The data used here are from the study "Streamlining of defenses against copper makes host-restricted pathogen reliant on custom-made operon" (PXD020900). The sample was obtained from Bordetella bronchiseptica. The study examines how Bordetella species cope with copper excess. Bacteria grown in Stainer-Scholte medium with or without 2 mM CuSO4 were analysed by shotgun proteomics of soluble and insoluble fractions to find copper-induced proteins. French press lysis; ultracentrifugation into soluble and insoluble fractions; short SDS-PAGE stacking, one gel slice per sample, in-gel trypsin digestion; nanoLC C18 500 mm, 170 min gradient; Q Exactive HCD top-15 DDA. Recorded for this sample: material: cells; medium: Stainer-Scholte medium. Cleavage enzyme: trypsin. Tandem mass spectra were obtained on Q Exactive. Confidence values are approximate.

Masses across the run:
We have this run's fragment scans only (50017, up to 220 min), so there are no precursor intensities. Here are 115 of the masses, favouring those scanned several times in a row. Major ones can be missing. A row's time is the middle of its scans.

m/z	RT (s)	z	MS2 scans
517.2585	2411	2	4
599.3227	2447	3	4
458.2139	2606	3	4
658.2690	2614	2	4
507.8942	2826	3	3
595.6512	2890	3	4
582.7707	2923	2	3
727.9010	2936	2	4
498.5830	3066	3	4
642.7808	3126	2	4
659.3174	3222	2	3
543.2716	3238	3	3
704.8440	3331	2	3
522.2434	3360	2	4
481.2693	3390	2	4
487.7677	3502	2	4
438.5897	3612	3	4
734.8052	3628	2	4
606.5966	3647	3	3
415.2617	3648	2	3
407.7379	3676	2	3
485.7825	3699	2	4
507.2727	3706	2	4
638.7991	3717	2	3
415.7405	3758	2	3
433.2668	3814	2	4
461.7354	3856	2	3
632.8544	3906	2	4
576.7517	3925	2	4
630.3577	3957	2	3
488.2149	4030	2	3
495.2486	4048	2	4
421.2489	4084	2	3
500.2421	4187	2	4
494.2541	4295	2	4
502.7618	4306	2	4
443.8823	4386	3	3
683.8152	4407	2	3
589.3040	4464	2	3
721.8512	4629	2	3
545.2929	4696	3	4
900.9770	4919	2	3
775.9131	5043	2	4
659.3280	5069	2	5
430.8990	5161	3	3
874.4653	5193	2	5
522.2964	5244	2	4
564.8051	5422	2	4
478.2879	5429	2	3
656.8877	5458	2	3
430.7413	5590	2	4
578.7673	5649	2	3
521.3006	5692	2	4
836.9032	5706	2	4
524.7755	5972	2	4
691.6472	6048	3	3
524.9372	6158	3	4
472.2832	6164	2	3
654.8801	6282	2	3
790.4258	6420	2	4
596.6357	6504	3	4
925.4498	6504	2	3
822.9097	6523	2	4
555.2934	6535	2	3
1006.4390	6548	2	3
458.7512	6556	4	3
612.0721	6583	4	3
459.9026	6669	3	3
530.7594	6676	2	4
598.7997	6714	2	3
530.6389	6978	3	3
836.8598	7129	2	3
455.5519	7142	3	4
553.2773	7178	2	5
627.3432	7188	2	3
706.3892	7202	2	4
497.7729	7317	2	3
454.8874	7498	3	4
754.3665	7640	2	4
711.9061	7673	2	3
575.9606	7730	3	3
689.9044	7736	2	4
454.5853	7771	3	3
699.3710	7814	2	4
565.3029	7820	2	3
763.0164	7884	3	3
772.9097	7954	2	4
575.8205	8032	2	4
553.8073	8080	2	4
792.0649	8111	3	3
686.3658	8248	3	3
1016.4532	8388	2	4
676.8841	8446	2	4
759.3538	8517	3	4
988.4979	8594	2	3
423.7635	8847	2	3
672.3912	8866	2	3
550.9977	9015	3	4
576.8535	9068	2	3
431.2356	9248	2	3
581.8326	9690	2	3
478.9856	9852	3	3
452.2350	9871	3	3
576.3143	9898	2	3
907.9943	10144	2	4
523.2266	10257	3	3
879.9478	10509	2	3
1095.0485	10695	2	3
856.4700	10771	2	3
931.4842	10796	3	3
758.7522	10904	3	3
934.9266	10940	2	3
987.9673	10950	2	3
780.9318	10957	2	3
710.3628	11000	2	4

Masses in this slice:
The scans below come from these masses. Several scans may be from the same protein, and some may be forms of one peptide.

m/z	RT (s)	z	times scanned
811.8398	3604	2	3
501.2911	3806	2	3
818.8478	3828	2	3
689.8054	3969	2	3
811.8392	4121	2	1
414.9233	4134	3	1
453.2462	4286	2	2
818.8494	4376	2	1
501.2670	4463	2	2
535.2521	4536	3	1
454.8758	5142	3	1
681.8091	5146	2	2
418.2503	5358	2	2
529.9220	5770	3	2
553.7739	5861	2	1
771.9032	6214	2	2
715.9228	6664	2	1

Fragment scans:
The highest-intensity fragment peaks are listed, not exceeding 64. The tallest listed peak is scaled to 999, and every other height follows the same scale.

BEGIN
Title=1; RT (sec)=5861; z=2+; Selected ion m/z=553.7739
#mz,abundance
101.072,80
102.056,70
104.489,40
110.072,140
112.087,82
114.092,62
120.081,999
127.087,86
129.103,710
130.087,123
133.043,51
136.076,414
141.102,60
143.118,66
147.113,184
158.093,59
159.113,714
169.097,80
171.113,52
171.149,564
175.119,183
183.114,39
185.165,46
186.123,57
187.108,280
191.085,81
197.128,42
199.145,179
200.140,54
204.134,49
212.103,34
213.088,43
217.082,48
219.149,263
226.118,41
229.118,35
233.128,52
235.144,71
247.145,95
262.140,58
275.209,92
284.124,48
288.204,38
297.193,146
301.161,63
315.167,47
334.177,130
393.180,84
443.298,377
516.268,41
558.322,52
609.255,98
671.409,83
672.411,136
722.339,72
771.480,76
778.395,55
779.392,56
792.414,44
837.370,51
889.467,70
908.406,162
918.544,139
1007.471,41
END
First choice: VVADISEMDK [secure]
Source protein: Phosphoenolpyruvate synthase (ppsA, A0A0H3LMN0)
Peak assignments: imm(E) 102.056 | y1-H2O 129.103 | y1-NH3 130.087 | y1 147.113 | a2 171.149 | b2 199.145 | y2 262.140 | y3 393.180 | y5 609.255 | y6 722.339 | y7 837.370 | y8 908.406 | y9 1007.471
Likely interfering peptide: SVFVIDPAKK (2+), giving b2 187.108 | y2 275.209 | b3 334.177 | y4 443.298 | y5 558.322 | y6 671.409

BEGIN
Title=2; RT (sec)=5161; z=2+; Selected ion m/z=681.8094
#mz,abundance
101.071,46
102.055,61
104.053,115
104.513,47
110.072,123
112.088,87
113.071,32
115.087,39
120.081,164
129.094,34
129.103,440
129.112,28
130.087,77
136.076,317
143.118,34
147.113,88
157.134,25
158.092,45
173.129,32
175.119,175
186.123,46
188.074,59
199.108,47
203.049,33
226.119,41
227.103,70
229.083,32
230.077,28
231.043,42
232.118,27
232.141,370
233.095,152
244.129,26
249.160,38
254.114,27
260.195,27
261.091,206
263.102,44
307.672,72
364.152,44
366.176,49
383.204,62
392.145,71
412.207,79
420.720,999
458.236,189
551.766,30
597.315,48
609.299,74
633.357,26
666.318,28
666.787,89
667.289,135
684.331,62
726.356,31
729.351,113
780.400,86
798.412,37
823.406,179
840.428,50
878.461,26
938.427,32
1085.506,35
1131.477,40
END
First choice: MEFDPERPEGR [secure]
Source protein: Phosphoenolpyruvate synthase (ppsA, A0A0H3LMN0)
Peak assignments: imm(E) 102.055 | imm(M) 104.053 | imm(R-NH3) 112.088 | imm(F) 120.081 | imm(R) 129.112 | y1-NH3 158.092 | y1 175.119 | int(PE-CO) 199.108 | int(PE) 227.103 | y2 232.141 | a2 233.095 | b2 261.091 | int(FD) 263.102 | y5 2+ 307.672 | int(PER) 383.204 | int(EFD) 392.145 | y7-NH3 2+ 412.207 | y7 2+ 420.720 | y4 458.236 | y9 2+ 551.766 | y5-NH3 597.315 | int(PERPE) 609.299 | int(PERPEG) 666.318 | y6-NH3 726.356 | y7-NH3 823.406 | y7 840.428 | y8-NH3 938.427 | y9-NH3 1085.506 | b9 1131.477

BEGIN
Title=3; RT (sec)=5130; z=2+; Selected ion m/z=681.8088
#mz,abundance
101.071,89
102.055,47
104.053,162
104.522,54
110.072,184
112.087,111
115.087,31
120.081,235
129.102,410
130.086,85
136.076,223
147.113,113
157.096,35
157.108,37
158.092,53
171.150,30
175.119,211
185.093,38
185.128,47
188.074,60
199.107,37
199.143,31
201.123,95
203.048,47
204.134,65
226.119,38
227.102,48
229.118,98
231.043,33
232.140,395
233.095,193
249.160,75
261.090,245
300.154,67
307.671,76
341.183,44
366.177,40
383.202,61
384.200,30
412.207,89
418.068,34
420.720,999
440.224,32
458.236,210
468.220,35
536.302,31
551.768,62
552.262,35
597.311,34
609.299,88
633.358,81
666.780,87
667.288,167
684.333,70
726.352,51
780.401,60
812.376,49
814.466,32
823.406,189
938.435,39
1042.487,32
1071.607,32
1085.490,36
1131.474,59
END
The same precursor as scan 2. Shared peaks include that scan's b2, b9, y1, y2, y4, y5 2+, y7 2+ and y9 2+.
First choice: MEFDPERPEGR [secure]
Source protein: Phosphoenolpyruvate synthase (ppsA, A0A0H3LMN0)
Peak assignments: imm(E) 102.055 | imm(M) 104.053 | imm(R-NH3) 112.087 | imm(F) 120.081 | y1-H2O 157.108 | y1-NH3 158.092 | y1 175.119 | int(PE-CO) 199.107 | int(PE) 227.102 | y2 232.140 | a2 233.095 | b2 261.090 | y5 2+ 307.671 | int(PER) 383.202 | y7-NH3 2+ 412.207 | y7 2+ 420.720 | y4-H2O 440.224 | y4 458.236 | y9 2+ 551.768 | y5-NH3 597.311 | int(PERPE) 609.299 | y6-NH3 726.352 | y7-NH3 823.406 | y8-NH3 938.435 | b9 1131.474

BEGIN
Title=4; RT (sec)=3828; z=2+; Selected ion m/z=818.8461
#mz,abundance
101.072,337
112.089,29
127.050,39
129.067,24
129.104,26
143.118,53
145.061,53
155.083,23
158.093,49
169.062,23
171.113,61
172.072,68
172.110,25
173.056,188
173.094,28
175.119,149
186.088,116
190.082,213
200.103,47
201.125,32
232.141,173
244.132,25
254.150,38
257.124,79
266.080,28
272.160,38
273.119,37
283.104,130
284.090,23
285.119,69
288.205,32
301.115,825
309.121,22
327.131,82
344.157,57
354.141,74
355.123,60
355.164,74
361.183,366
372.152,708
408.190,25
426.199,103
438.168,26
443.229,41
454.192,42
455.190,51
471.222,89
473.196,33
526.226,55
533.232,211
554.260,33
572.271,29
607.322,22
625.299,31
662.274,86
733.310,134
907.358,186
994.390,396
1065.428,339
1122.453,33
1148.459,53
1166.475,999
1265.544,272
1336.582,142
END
First choice: DGQAVTASC[+71.0371]AEGDEGR [probable]
Source protein: Phosphoenolpyruvate synthase (ppsA, A0A0H3LMN0)
Peak assignments: imm(Q) 101.072 | imm(R-NH3) 112.089 | int(AV-CO) 143.118 | a2 145.061 | int(TA-H2O) 155.083 | y1-NH3 158.093 | int(AV) 171.113 | b2 173.056 | int(TA) 173.094 | y1 175.119 | int(GQ) 186.088 | int(QA) 200.103 | int(VT) 201.125 | y2 232.141 | int(AVT-H2O) 254.150 | int(GQA) 257.124 | int(AVT) 272.160 | a3 273.119 | b3-H2O 283.104 | b3-NH3 284.090 | b3 301.115 | y3-NH3 344.157 | b4-H2O 354.141 | b4-NH3 355.123 | y3 361.183 | b4 372.152 | b5-NH3 454.192 | b5 471.222 | y5 533.232 | b6-H2O 554.260 | b6 572.271 | b7-H2O 625.299 | y6 662.274 | y7 733.310 | y8 907.358 | y9 994.390 | y10 1065.428 | y11-H2O 1148.459 | y11 1166.475 | y12 1265.544 | y13 1336.582

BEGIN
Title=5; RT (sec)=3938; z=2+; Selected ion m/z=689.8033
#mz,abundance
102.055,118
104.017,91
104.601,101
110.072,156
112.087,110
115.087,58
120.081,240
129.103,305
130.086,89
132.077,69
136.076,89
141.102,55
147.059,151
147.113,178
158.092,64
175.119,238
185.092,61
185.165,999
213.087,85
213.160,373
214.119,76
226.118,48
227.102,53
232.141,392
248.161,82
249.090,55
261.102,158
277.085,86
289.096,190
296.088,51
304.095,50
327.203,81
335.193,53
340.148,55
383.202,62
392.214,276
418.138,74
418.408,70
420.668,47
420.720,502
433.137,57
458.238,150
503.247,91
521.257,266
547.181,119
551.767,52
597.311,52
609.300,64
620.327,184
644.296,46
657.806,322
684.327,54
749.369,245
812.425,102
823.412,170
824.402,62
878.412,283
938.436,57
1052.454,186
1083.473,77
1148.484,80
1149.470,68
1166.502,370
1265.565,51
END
Relative to scan 2, the neutral mass is about 15.99 Da heavier. Shared peaks include that scan's y1, y2, y4, y7 2+ and y9 2+. Shifted by that mass: scan 2's b2 to 277.085.
First choice: M[+15.9949]EFDPERPEGR [secure]
Source protein: Phosphoenolpyruvate synthase (ppsA, A0A0H3LMN0)
Peak assignments: imm(E) 102.055 | imm(R-NH3) 112.087 | imm(F) 120.081 | y1-NH3 158.092 | y1 175.119 | b2-CH4SO 213.087 | y2 232.141 | a2 249.090 | b2 277.085 | int(PER) 383.202 | y7 2+ 420.720 | y4 458.238 | y9 2+ 551.767 | y5-NH3 597.311 | int(PERPE) 609.300 | parent-CH4SO 2+ 657.806 | y7-NH3 823.412 | y8-NH3 938.436 | b9-CH4SO 1083.473

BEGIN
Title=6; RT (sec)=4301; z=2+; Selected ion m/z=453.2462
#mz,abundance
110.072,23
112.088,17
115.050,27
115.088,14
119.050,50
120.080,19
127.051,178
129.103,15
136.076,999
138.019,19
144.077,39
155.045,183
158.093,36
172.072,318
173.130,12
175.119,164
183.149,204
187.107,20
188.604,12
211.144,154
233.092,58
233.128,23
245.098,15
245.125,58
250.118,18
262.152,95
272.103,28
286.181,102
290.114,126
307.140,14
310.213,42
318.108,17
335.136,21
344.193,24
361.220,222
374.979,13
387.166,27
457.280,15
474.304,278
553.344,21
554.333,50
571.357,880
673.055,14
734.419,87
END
First choice: GNYPIVSR [secure]
Source protein: Phosphoenolpyruvate synthase (ppsA, A0A0H3LMN0)
Peak assignments: imm(R-NH3) 112.088 | imm(Y) 136.076 | a2 144.077 | b2-NH3 155.045 | y1-NH3 158.093 | b2 172.072 | y1 175.119 | int(PI-CO) 183.149 | int(VS) 187.107 | int(PI) 211.144 | y2-NH3 245.125 | y2 262.152 | y5 2+ 286.181 | a3 307.140 | int(PIV) 310.213 | b3-NH3 318.108 | b3 335.136 | y3-NH3 344.193 | y3 361.220 | y4-NH3 457.280 | y4 474.304 | y5-H2O 553.344 | y5-NH3 554.333 | y5 571.357 | y6 734.419

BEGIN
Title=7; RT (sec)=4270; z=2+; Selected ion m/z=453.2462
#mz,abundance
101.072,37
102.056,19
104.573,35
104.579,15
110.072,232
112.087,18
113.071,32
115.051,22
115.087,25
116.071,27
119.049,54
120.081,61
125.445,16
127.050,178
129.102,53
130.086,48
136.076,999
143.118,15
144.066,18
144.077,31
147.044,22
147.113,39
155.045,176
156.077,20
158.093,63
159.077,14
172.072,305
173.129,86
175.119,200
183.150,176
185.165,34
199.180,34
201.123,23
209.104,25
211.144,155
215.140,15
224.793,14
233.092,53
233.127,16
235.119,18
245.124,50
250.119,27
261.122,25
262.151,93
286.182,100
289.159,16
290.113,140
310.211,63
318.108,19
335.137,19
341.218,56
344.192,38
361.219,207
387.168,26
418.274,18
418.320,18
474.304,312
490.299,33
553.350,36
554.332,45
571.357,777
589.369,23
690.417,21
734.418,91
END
The same precursor as scan 6. Recurring here: scan 6's b3, y1, y2, y3, y4, y5, y5 2+ and y6.
First choice: GNYPIVSR [secure]
Source protein: Phosphoenolpyruvate synthase (ppsA, A0A0H3LMN0)
Peak assignments: imm(R-NH3) 112.087 | imm(Y) 136.076 | a2 144.077 | b2-NH3 155.045 | y1-NH3 158.093 | b2 172.072 | y1 175.119 | int(PI-CO) 183.150 | int(PI) 211.144 | int(YP-CO) 233.127 | y2-NH3 245.124 | int(YP) 261.122 | y2 262.151 | y5 2+ 286.182 | int(PIV) 310.211 | b3-NH3 318.108 | b3 335.137 | y3-NH3 344.192 | y3 361.219 | y4 474.304 | y5-H2O 553.350 | y5-NH3 554.332 | y5 571.357 | y6 734.418

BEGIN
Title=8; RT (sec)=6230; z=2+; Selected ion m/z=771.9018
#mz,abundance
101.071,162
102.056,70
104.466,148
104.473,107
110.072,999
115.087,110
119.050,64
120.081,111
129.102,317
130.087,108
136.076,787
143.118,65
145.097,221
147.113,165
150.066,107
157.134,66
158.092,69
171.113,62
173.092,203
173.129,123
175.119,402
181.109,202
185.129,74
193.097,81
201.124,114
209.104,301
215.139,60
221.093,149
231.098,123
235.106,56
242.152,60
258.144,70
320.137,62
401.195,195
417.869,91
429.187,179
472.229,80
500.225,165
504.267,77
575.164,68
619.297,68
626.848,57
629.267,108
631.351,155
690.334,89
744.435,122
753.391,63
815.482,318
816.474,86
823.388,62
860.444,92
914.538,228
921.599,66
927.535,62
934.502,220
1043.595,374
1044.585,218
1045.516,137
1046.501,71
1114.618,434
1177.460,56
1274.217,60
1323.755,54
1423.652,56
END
First choice: GYAHAEVALSAGIQR [secure]
Source protein: Phosphoenolpyruvate synthase (ppsA, A0A0H3LMN0)
Peak assignments: imm(Q) 101.071 | imm(E) 102.056 | imm(H) 110.072 | imm(Y) 136.076 | int(VA-CO) 143.118 | int(AL-CO) 157.134 | y1-NH3 158.092 | int(VA) 171.113 | int(LS-CO) 173.129 | y1 175.119 | int(AH-CO) 181.109 | int(AL) 185.129 | a2 193.097 | int(LS) 201.124 | int(AH) 209.104 | b2 221.093 | int(YA) 235.106 | int(IQ) 242.152 | a4 401.195 | b4 429.187 | a5 472.229 | b5 500.225 | b6 629.267 | y6 631.351 | y7 744.435 | y8 815.482 | y9 914.538 | y10 1043.595 | y11 1114.618

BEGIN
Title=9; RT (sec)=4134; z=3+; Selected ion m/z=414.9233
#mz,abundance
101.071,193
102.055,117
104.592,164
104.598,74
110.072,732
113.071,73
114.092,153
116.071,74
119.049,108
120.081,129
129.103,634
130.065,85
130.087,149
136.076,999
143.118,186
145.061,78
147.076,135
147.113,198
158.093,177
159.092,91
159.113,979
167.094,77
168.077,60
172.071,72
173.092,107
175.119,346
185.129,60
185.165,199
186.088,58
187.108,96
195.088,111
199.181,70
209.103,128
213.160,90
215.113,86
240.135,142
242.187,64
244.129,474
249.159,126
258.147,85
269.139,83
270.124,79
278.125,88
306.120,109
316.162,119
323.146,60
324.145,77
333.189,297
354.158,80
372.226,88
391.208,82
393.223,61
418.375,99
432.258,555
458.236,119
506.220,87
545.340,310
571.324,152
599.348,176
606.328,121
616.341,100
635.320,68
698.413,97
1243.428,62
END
First choice: LKATGQVLVTGR [secure]
Source protein: Phosphoenolpyruvate synthase (ppsA, A0A0H3LMN0)
Peak assignments: imm(Q) 101.071 | y1-NH3 158.093 | y1 175.119 | y2-NH3 215.113 | b2 242.187 | y3-NH3 316.162 | y3 333.189 | y4 432.258 | y5 545.340 | b6 599.348 | b7 698.413

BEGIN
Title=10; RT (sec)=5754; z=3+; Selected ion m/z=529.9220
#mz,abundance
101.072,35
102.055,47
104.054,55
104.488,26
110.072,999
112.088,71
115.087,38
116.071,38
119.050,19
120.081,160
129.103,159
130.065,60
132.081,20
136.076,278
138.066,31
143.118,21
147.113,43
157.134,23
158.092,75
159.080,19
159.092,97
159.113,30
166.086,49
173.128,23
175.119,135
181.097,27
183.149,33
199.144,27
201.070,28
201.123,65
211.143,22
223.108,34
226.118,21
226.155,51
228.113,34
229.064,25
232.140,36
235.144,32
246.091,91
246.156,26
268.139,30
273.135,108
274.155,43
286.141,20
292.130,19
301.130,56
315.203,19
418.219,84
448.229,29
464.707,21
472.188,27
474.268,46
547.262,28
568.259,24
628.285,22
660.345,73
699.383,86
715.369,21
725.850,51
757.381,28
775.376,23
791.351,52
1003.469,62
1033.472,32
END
First choice: HYQRPMDIEWGR [secure]
Source protein: Phosphoenolpyruvate synthase (ppsA, A0A0H3LMN0)
Peak assignments: imm(Q) 101.072 | imm(E) 102.055 | imm(M) 104.054 | imm(H) 110.072 | imm(R-NH3) 112.088 | imm(Y) 136.076 | y1-NH3 158.092 | imm(W) 159.092 | y1 175.119 | y2 232.140 | a2 273.135 | int(YQ) 292.130 | b2 301.130 | y3 418.219 | int(YQR) 448.229 | b7 2+ 464.707 | y4 547.262 | b4-NH3 568.259 | y5 660.345 | y11 2+ 725.850 | y6 775.376 | y8 1003.469

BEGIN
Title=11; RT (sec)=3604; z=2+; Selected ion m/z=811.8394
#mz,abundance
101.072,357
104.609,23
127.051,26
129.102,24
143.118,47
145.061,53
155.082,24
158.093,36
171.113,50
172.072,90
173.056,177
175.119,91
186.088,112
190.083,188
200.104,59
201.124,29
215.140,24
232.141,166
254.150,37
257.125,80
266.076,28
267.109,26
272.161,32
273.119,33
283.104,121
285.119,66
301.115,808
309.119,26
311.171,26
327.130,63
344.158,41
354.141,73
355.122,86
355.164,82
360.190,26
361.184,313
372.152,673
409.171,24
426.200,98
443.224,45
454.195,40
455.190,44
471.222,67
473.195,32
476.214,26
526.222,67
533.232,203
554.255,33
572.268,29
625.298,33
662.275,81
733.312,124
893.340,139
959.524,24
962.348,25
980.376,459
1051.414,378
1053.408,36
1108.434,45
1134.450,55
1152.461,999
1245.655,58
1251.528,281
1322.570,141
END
Compared with scan 4, this peptide measures about 14.01 Da lighter. Recurring here: scan 4's b5, b6, y1, y2, y3, y5, y6 and y7. Moved by the same mass: that scan's y8 to 893.340, y9 to 980.376, y10 to 1051.414, y11 to 1152.461, y12 to 1251.528.
First choice: DGQAVTASC[+57.0215]AEGDEGR [secure]
Source protein: Phosphoenolpyruvate synthase (ppsA, A0A0H3LMN0)
Peak assignments: imm(Q) 101.072 | int(AV-CO) 143.118 | a2 145.061 | y1-NH3 158.093 | int(AV) 171.113 | b2 173.056 | y1 175.119 | int(GQ) 186.088 | int(QA) 200.104 | int(VT) 201.124 | y2 232.141 | int(AVT-H2O) 254.150 | int(GQA) 257.125 | int(AVT) 272.161 | a3 273.119 | b3-H2O 283.104 | b3 301.115 | y3-NH3 344.158 | b4-H2O 354.141 | b4-NH3 355.122 | y3 361.184 | b4 372.152 | a5 443.224 | b5-NH3 454.195 | b5 471.222 | y4 476.214 | y5 533.232 | b6-H2O 554.255 | b6 572.268 | b7-H2O 625.298 | y6 662.275 | y7 733.312 | y8 893.340 | y9 980.376 | y10 1051.414 | y11-H2O 1134.450 | y11 1152.461 | y12 1251.528 | y13 1322.570

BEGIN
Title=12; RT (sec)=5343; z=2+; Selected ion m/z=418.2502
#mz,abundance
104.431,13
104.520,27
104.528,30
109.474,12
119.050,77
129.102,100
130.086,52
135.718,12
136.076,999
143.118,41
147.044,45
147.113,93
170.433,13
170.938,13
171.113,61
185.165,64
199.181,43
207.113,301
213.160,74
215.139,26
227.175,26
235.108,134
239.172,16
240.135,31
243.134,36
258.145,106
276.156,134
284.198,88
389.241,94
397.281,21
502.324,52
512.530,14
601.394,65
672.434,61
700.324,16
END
First choice: YAVIIEK [secure]
Source protein: Phosphoenolpyruvate synthase (ppsA, A0A0H3LMN0)
Peak assignments: y1-H2O 129.102 | y1-NH3 130.086 | imm(Y) 136.076 | int(AV-CO) 143.118 | y1 147.113 | int(AV) 171.113 | int(VI-CO) 185.165 | int(II-CO) 199.181 | a2 207.113 | int(VI) 213.160 | int(IE-CO) 215.139 | int(II) 227.175 | b2 235.108 | int(IE) 243.134 | y2-H2O 258.145 | y2 276.156 | int(AVI) 284.198 | y3 389.241 | int(AVII) 397.281 | y4 502.324 | y5 601.394 | y6 672.434

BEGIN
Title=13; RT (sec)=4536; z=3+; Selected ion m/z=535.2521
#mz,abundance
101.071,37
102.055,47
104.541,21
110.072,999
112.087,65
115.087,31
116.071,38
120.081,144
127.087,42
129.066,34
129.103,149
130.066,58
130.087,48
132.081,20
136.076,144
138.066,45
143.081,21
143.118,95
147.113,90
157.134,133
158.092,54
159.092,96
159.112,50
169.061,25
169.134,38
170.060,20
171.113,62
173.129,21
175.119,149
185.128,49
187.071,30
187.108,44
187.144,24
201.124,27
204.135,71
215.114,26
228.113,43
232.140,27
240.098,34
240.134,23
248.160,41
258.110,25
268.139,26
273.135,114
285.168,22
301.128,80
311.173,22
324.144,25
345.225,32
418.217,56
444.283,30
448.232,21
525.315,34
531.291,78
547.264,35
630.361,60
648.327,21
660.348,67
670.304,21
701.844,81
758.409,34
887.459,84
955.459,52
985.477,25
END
Against scan 10, the neutral mass is about 15.99 Da heavier. The peaks in common include scan 10's b2, y1, y2, y3, y4 and y5.
First choice: HYQRPM[+15.9949]DIEWGR [secure]
Source protein: Phosphoenolpyruvate synthase (ppsA, A0A0H3LMN0)
Peak assignments: imm(Q) 101.071 | imm(E) 102.055 | imm(H) 110.072 | imm(R-NH3) 112.087 | imm(Y) 136.076 | y1-NH3 158.092 | imm(W) 159.092 | y1 175.119 | y2-NH3 215.114 | y2 232.140 | a2 273.135 | int(QR) 285.168 | b2 301.128 | y3 418.217 | int(YQR) 448.232 | y4 547.264 | y5 660.348 | y8-CH4SO 955.459

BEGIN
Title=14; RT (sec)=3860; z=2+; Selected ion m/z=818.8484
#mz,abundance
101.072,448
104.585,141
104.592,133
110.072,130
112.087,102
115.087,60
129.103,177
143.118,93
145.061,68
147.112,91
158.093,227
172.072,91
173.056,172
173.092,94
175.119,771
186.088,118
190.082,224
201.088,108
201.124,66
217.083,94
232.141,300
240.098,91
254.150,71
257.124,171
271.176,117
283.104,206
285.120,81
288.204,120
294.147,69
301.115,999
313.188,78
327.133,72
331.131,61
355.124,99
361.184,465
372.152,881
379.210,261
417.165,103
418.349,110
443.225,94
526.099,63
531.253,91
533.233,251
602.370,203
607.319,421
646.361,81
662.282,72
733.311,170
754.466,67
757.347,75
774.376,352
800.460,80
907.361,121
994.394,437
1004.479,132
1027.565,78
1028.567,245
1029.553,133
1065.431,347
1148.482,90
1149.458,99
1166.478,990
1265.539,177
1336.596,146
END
Same precursor as scan 4. The peaks in common include that scan's y6, y7, y8, y9, y10, y11, y12 and y13.
First choice: DGQAVTASC[+71.0371]AEGDEGR [probable]
Source protein: Phosphoenolpyruvate synthase (ppsA, A0A0H3LMN0)
Peak assignments: imm(Q) 101.072 | imm(R-NH3) 112.087 | a2 145.061 | y1-NH3 158.093 | b2 173.056 | int(TA) 173.092 | y1 175.119 | int(GQ) 186.088 | int(AE) 201.088 | int(VT) 201.124 | y2 232.141 | int(GQA) 257.124 | b3-H2O 283.104 | b3 301.115 | b4-NH3 355.124 | y3 361.184 | b4 372.152 | y5 533.233 | y6 662.282 | y7 733.311 | y8 907.361 | y9 994.394 | y10 1065.431 | y11-NH3 1149.458 | y11 1166.478 | y12 1265.539 | y13 1336.596

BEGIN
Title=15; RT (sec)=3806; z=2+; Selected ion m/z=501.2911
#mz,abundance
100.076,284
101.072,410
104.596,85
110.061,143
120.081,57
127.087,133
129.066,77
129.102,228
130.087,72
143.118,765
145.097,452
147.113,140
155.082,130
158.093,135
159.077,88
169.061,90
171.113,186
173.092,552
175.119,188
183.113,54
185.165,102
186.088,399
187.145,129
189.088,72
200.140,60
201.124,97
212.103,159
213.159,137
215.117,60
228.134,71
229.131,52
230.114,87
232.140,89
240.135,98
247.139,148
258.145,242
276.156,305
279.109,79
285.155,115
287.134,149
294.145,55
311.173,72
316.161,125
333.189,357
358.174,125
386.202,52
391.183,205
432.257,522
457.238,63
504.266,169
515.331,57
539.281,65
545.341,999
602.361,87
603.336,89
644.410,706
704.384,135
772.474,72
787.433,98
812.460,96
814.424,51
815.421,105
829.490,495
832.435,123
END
Relative to scan 9, the neutral mass is about 241.18 Da lighter. The peaks in common include scan 9's y1, y3, y4 and y5. Shifted by that mass: scan 9's b6 to 358.174 (b4 here), b7 to 457.238 (b5 here).
First choice: ATGQVLVTGR [secure]
Source protein: Phosphoenolpyruvate synthase (ppsA, A0A0H3LMN0)
Peak assignments: imm(Q) 101.072 | a2 145.097 | b2-H2O 155.082 | y1-NH3 158.093 | int(TG) 159.077 | b2 173.092 | y1 175.119 | int(VT-H2O) 183.113 | int(VL-CO) 185.165 | int(GQ) 186.088 | int(QV-CO) 200.140 | int(VT) 201.124 | b3-H2O 212.103 | int(VL) 213.159 | y2-NH3 215.117 | int(QV) 228.134 | b3 230.114 | y2 232.140 | int(VTG-H2O) 240.135 | int(VTG) 258.145 | int(GQV) 285.155 | int(TGQ) 287.134 | y3-NH3 316.161 | y3 333.189 | b4 358.174 | int(TGQV) 386.202 | y4 432.257 | b5 457.238 | y5 545.341 | y6 644.410 | y7 772.474 | y8-NH3 812.460 | y8 829.490
Likely interfering peptide: AVQTVIDEK (2+), giving y1 147.113 | b2 171.113 | y2 276.156 | y3 391.183 | y4 504.266 | y5 603.336 | y6 704.384

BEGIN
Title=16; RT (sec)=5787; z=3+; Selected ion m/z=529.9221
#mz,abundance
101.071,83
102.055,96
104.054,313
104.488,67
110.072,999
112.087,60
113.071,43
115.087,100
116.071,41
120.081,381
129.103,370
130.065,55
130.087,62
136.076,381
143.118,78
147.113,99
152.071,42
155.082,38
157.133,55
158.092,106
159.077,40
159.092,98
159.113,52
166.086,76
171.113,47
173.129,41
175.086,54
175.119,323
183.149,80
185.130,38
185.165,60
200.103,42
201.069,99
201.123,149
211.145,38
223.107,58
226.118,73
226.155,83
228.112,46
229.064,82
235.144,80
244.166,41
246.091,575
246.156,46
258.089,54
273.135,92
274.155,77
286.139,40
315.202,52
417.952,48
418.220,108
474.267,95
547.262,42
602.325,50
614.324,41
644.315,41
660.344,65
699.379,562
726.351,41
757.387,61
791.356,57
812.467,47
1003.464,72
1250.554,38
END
The same precursor as scan 10. Recurring here: that scan's y1, y3, y4, y5 and y8.
First choice: HYQRPMDIEWGR [secure]
Source protein: Phosphoenolpyruvate synthase (ppsA, A0A0H3LMN0)
Peak assignments: imm(Q) 101.071 | imm(E) 102.055 | imm(M) 104.054 | imm(H) 110.072 | imm(R-NH3) 112.087 | imm(Y) 136.076 | y1-NH3 158.092 | imm(W) 159.092 | y1 175.119 | a2 273.135 | y3 418.220 | y4 547.262 | y10 2+ 644.315 | y5 660.344 | y8 1003.464

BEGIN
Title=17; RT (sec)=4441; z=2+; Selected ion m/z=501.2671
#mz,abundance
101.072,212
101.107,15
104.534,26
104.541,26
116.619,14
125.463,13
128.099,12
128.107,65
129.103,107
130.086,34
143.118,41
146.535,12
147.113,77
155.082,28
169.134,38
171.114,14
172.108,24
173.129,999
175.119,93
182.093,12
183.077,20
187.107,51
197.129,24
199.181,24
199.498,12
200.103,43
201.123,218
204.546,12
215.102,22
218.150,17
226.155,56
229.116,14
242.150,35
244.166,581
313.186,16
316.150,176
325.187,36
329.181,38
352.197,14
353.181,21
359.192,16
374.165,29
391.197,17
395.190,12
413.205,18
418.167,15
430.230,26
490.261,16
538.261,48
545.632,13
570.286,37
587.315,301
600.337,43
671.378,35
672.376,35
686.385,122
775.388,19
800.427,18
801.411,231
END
First choice: TVDVPVSER [secure]
Source protein: Phosphoenolpyruvate synthase (ppsA, A0A0H3LMN0)
Peak assignments: int(VP-CO) 169.134 | a2 173.129 | y1 175.119 | int(VS) 187.107 | int(VP) 197.129 | b2 201.123 | int(VD) 215.102 | b3 316.150 | y3-NH3 374.165 | y3 391.197 | int(PVSE) 413.205 | y4 490.261 | y5-NH3 570.286 | y5 587.315 | y6 686.385 | y7 801.411
Likely interfering peptide: SLQAGLADPK (2+), giving y1 147.113 | y2 244.166 | b3 329.181 | y3 359.192 | y4 430.230 | y6 600.337 | y7 671.378

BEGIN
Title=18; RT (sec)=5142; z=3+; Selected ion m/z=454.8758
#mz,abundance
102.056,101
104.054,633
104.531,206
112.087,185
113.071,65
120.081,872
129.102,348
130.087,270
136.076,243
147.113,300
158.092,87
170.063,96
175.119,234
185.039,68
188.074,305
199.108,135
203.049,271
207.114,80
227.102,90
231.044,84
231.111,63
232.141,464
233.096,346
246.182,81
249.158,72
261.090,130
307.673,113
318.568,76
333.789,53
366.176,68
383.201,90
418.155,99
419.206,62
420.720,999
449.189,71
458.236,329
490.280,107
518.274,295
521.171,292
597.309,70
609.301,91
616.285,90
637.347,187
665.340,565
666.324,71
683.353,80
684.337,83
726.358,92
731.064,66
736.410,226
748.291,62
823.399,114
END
Same neutral mass as scan 2, at another charge and at about the same time. The peaks in common include that scan's b2, y1, y2, y4, y5 2+ and y7 2+.
First choice: MEFDPERPEGR [secure]
Source protein: Phosphoenolpyruvate synthase (ppsA, A0A0H3LMN0)
Peak assignments: imm(E) 102.056 | imm(M) 104.054 | imm(R-NH3) 112.087 | imm(F) 120.081 | y1-NH3 158.092 | y1 175.119 | int(PE-CO) 199.108 | int(PE) 227.102 | y2 232.141 | a2 233.096 | b2 261.090 | y5 2+ 307.673 | int(PER) 383.201 | y7 2+ 420.720 | y4 458.236 | y5-NH3 597.309 | int(PERPE) 609.301 | y10 2+ 616.285 | int(PERPEG) 666.324 | y6-NH3 726.358 | y7-NH3 823.399

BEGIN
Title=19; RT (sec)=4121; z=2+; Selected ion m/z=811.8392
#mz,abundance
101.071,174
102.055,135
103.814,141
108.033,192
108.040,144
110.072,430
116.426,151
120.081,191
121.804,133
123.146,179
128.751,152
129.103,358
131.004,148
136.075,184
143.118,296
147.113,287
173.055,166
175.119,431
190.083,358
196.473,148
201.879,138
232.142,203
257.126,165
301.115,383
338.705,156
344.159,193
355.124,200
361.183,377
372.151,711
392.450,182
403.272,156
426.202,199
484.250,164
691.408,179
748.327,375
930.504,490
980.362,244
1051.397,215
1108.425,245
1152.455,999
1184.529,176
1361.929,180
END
The same precursor as scan 11, but 9 min later. Shared peaks include scan 11's b3, b4, y1, y2, y3, y9, y10 and y11.
First choice: DGQAVTASC[+57.0215]AEGDEGR [secure]
Source protein: Phosphoenolpyruvate synthase (ppsA, A0A0H3LMN0)
Peak assignments: imm(Q) 101.071 | imm(E) 102.055 | b2 173.055 | y1 175.119 | y2 232.142 | int(GQA) 257.126 | b3 301.115 | y3-NH3 344.159 | b4-NH3 355.124 | y3 361.183 | b4 372.151 | y9 980.362 | y10 1051.397 | y11 1152.455

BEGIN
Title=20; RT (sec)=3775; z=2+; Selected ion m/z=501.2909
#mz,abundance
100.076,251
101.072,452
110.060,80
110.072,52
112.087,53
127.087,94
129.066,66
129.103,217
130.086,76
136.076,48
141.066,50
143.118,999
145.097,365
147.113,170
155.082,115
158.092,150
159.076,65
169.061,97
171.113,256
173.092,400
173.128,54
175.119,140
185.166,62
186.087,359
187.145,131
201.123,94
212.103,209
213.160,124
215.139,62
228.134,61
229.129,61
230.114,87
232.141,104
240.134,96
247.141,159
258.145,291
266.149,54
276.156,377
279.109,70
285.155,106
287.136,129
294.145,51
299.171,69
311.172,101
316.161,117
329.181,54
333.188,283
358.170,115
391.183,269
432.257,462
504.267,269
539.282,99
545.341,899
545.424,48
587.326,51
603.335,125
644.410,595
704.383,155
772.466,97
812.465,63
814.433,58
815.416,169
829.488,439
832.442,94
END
Same precursor as scan 15. Recurring here: that scan's y1, y2, y3, y4, y5, y6, y7 and y8.
First choice: ATGQVLVTGR [secure]
Source protein: Phosphoenolpyruvate synthase (ppsA, A0A0H3LMN0)
Peak assignments: imm(Q) 101.072 | imm(R-NH3) 112.087 | int(TG-H2O) 141.066 | a2 145.097 | b2-H2O 155.082 | y1-NH3 158.092 | int(TG) 159.076 | b2 173.092 | int(VT-CO) 173.128 | y1 175.119 | int(VL-CO) 185.166 | int(GQ) 186.087 | int(VT) 201.123 | b3-H2O 212.103 | int(VL) 213.160 | int(QV) 228.134 | b3 230.114 | y2 232.141 | int(VTG-H2O) 240.134 | int(VTG) 258.145 | int(GQV) 285.155 | int(TGQ) 287.136 | y3-NH3 316.161 | y3 333.188 | b4 358.170 | y4 432.257 | y5 545.341 | y6 644.410 | y7 772.466 | y8-NH3 812.465 | y8 829.488
Likely interfering peptide: AVQTVIDEK (2+), giving y1 147.113 | b2 171.113 | y2 276.156 | b3 299.171 | y3 391.183 | y4 504.267 | y5 603.335 | y6 704.383 | y7 832.442

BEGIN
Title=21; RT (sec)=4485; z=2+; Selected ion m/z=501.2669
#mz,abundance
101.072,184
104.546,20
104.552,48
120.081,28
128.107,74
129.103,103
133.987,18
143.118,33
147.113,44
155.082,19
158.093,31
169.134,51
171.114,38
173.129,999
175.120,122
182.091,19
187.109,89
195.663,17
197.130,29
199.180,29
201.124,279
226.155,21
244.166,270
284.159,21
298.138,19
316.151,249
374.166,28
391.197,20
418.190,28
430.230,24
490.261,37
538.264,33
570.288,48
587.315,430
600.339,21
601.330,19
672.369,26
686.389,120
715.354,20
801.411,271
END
Same precursor as scan 17. The peaks in common include scan 17's b2, b3, y1, y3, y4, y5, y6 and y7.
First choice: TVDVPVSER [secure]
Source protein: Phosphoenolpyruvate synthase (ppsA, A0A0H3LMN0)
Peak assignments: y1-NH3 158.093 | int(VP-CO) 169.134 | a2 173.129 | y1 175.120 | int(VS) 187.109 | int(VP) 197.130 | b2 201.124 | int(PVS) 284.159 | b3-H2O 298.138 | b3 316.151 | y3-NH3 374.166 | y3 391.197 | y4 490.261 | y5-NH3 570.288 | y5 587.315 | y6 686.389 | y7 801.411

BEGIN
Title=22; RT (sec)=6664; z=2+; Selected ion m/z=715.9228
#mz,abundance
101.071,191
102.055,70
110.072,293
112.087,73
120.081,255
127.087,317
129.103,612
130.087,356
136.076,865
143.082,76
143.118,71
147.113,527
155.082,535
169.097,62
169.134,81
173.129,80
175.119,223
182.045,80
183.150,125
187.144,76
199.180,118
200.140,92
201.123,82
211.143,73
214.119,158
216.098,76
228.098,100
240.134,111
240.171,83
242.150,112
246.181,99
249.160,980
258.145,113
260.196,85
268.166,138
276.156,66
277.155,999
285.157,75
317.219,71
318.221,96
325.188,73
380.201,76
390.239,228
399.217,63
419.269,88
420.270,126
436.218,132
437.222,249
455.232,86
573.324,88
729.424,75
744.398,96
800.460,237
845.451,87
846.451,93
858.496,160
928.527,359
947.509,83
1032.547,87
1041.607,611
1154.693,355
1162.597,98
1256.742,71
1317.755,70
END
First choice: IYILQARPETVK [secure]
Source protein: Phosphoenolpyruvate synthase (ppsA, A0A0H3LMN0)
Peak assignments: imm(Q) 101.071 | imm(E) 102.055 | imm(R-NH3) 112.087 | y1-H2O 129.103 | y1-NH3 130.087 | imm(Y) 136.076 | y1 147.113 | int(TV-CO) 173.129 | int(TV) 201.123 | int(LQ) 242.150 | y2 246.181 | a2 249.160 | b2 277.155 | b3 390.239 | y5 573.324 | y6 729.424 | y7 800.460 | y8 928.527 | y9 1041.607 | y10 1154.693 | y11 1317.755

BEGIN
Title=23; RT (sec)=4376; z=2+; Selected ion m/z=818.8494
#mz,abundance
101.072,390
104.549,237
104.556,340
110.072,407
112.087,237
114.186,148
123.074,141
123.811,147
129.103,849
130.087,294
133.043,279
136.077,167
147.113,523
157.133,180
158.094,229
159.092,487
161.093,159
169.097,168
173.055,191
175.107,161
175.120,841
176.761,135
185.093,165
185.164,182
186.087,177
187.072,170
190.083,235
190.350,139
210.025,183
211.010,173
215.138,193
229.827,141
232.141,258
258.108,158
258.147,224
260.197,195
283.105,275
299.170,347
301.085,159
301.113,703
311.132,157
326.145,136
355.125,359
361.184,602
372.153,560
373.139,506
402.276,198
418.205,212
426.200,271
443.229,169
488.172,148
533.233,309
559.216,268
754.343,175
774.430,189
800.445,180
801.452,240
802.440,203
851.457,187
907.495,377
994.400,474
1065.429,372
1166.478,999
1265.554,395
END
Relative to scan 11, this peptide measures about 14.02 Da heavier. The peaks in common include scan 11's b2, b3, b4, y1, y2, y3 and y5. Moved by the same mass: that scan's y9 to 994.400, y10 to 1065.429, y11 to 1166.478, y12 to 1265.554.
First choice: DGQAVTASC[+57.0215]AE[+14.0157]GDEGR [probable]
Source protein: Phosphoenolpyruvate synthase (ppsA, A0A0H3LMN0)
Peak assignments: imm(Q) 101.072 | imm(R-NH3) 112.087 | imm(C(cam)) 133.043 | y1-NH3 158.094 | b2 173.055 | y1 175.120 | y2 232.141 | b3-H2O 283.105 | int(QAV) 299.170 | b3 301.113 | b4-NH3 355.125 | y3 361.184 | b4 372.153 | y5 533.233 | y9 994.400 | y10 1065.429 | y11 1166.478 | y12 1265.554

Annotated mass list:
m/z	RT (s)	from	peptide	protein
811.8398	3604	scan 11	DGQAVTASC[+57.0215]AEGDEGR	ppsA
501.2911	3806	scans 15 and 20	ATGQVLVTGR	ppsA
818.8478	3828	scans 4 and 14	DGQAVTASC[+71.0371]AEGDEGR	ppsA
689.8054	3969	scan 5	M[+15.9949]EFDPERPEGR	ppsA
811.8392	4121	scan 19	DGQAVTASC[+57.0215]AEGDEGR	ppsA
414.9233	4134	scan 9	LKATGQVLVTGR	ppsA
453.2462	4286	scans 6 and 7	GNYPIVSR	ppsA
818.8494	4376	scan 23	DGQAVTASC[+57.0215]AE[+14.0157]GDEGR	ppsA
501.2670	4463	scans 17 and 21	TVDVPVSER	ppsA
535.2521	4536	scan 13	HYQRPM[+15.9949]DIEWGR	ppsA
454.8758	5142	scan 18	MEFDPERPEGR	ppsA
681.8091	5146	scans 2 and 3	MEFDPERPEGR	ppsA
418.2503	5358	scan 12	YAVIIEK	ppsA
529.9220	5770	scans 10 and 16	HYQRPMDIEWGR	ppsA
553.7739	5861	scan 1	VVADISEMDK	ppsA
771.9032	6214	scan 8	GYAHAEVALSAGIQR	ppsA
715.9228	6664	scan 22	IYILQARPETVK	ppsA

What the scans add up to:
- Scans 1, 2, 3, 4, 5, 6, 7, 8, 9, 10, 11, 12, 13, 14, 15, 16, 17, 18, 19, 20, 21, 22 and 23: 11 peptides of Phosphoenolpyruvate synthase (ppsA, A0A0H3LMN0). These scans cover residues 173-187, 244-251, 260-270, 274-282, 298-316, 323-334, 348-359, 372-381 and 442-457 of its 787 residues.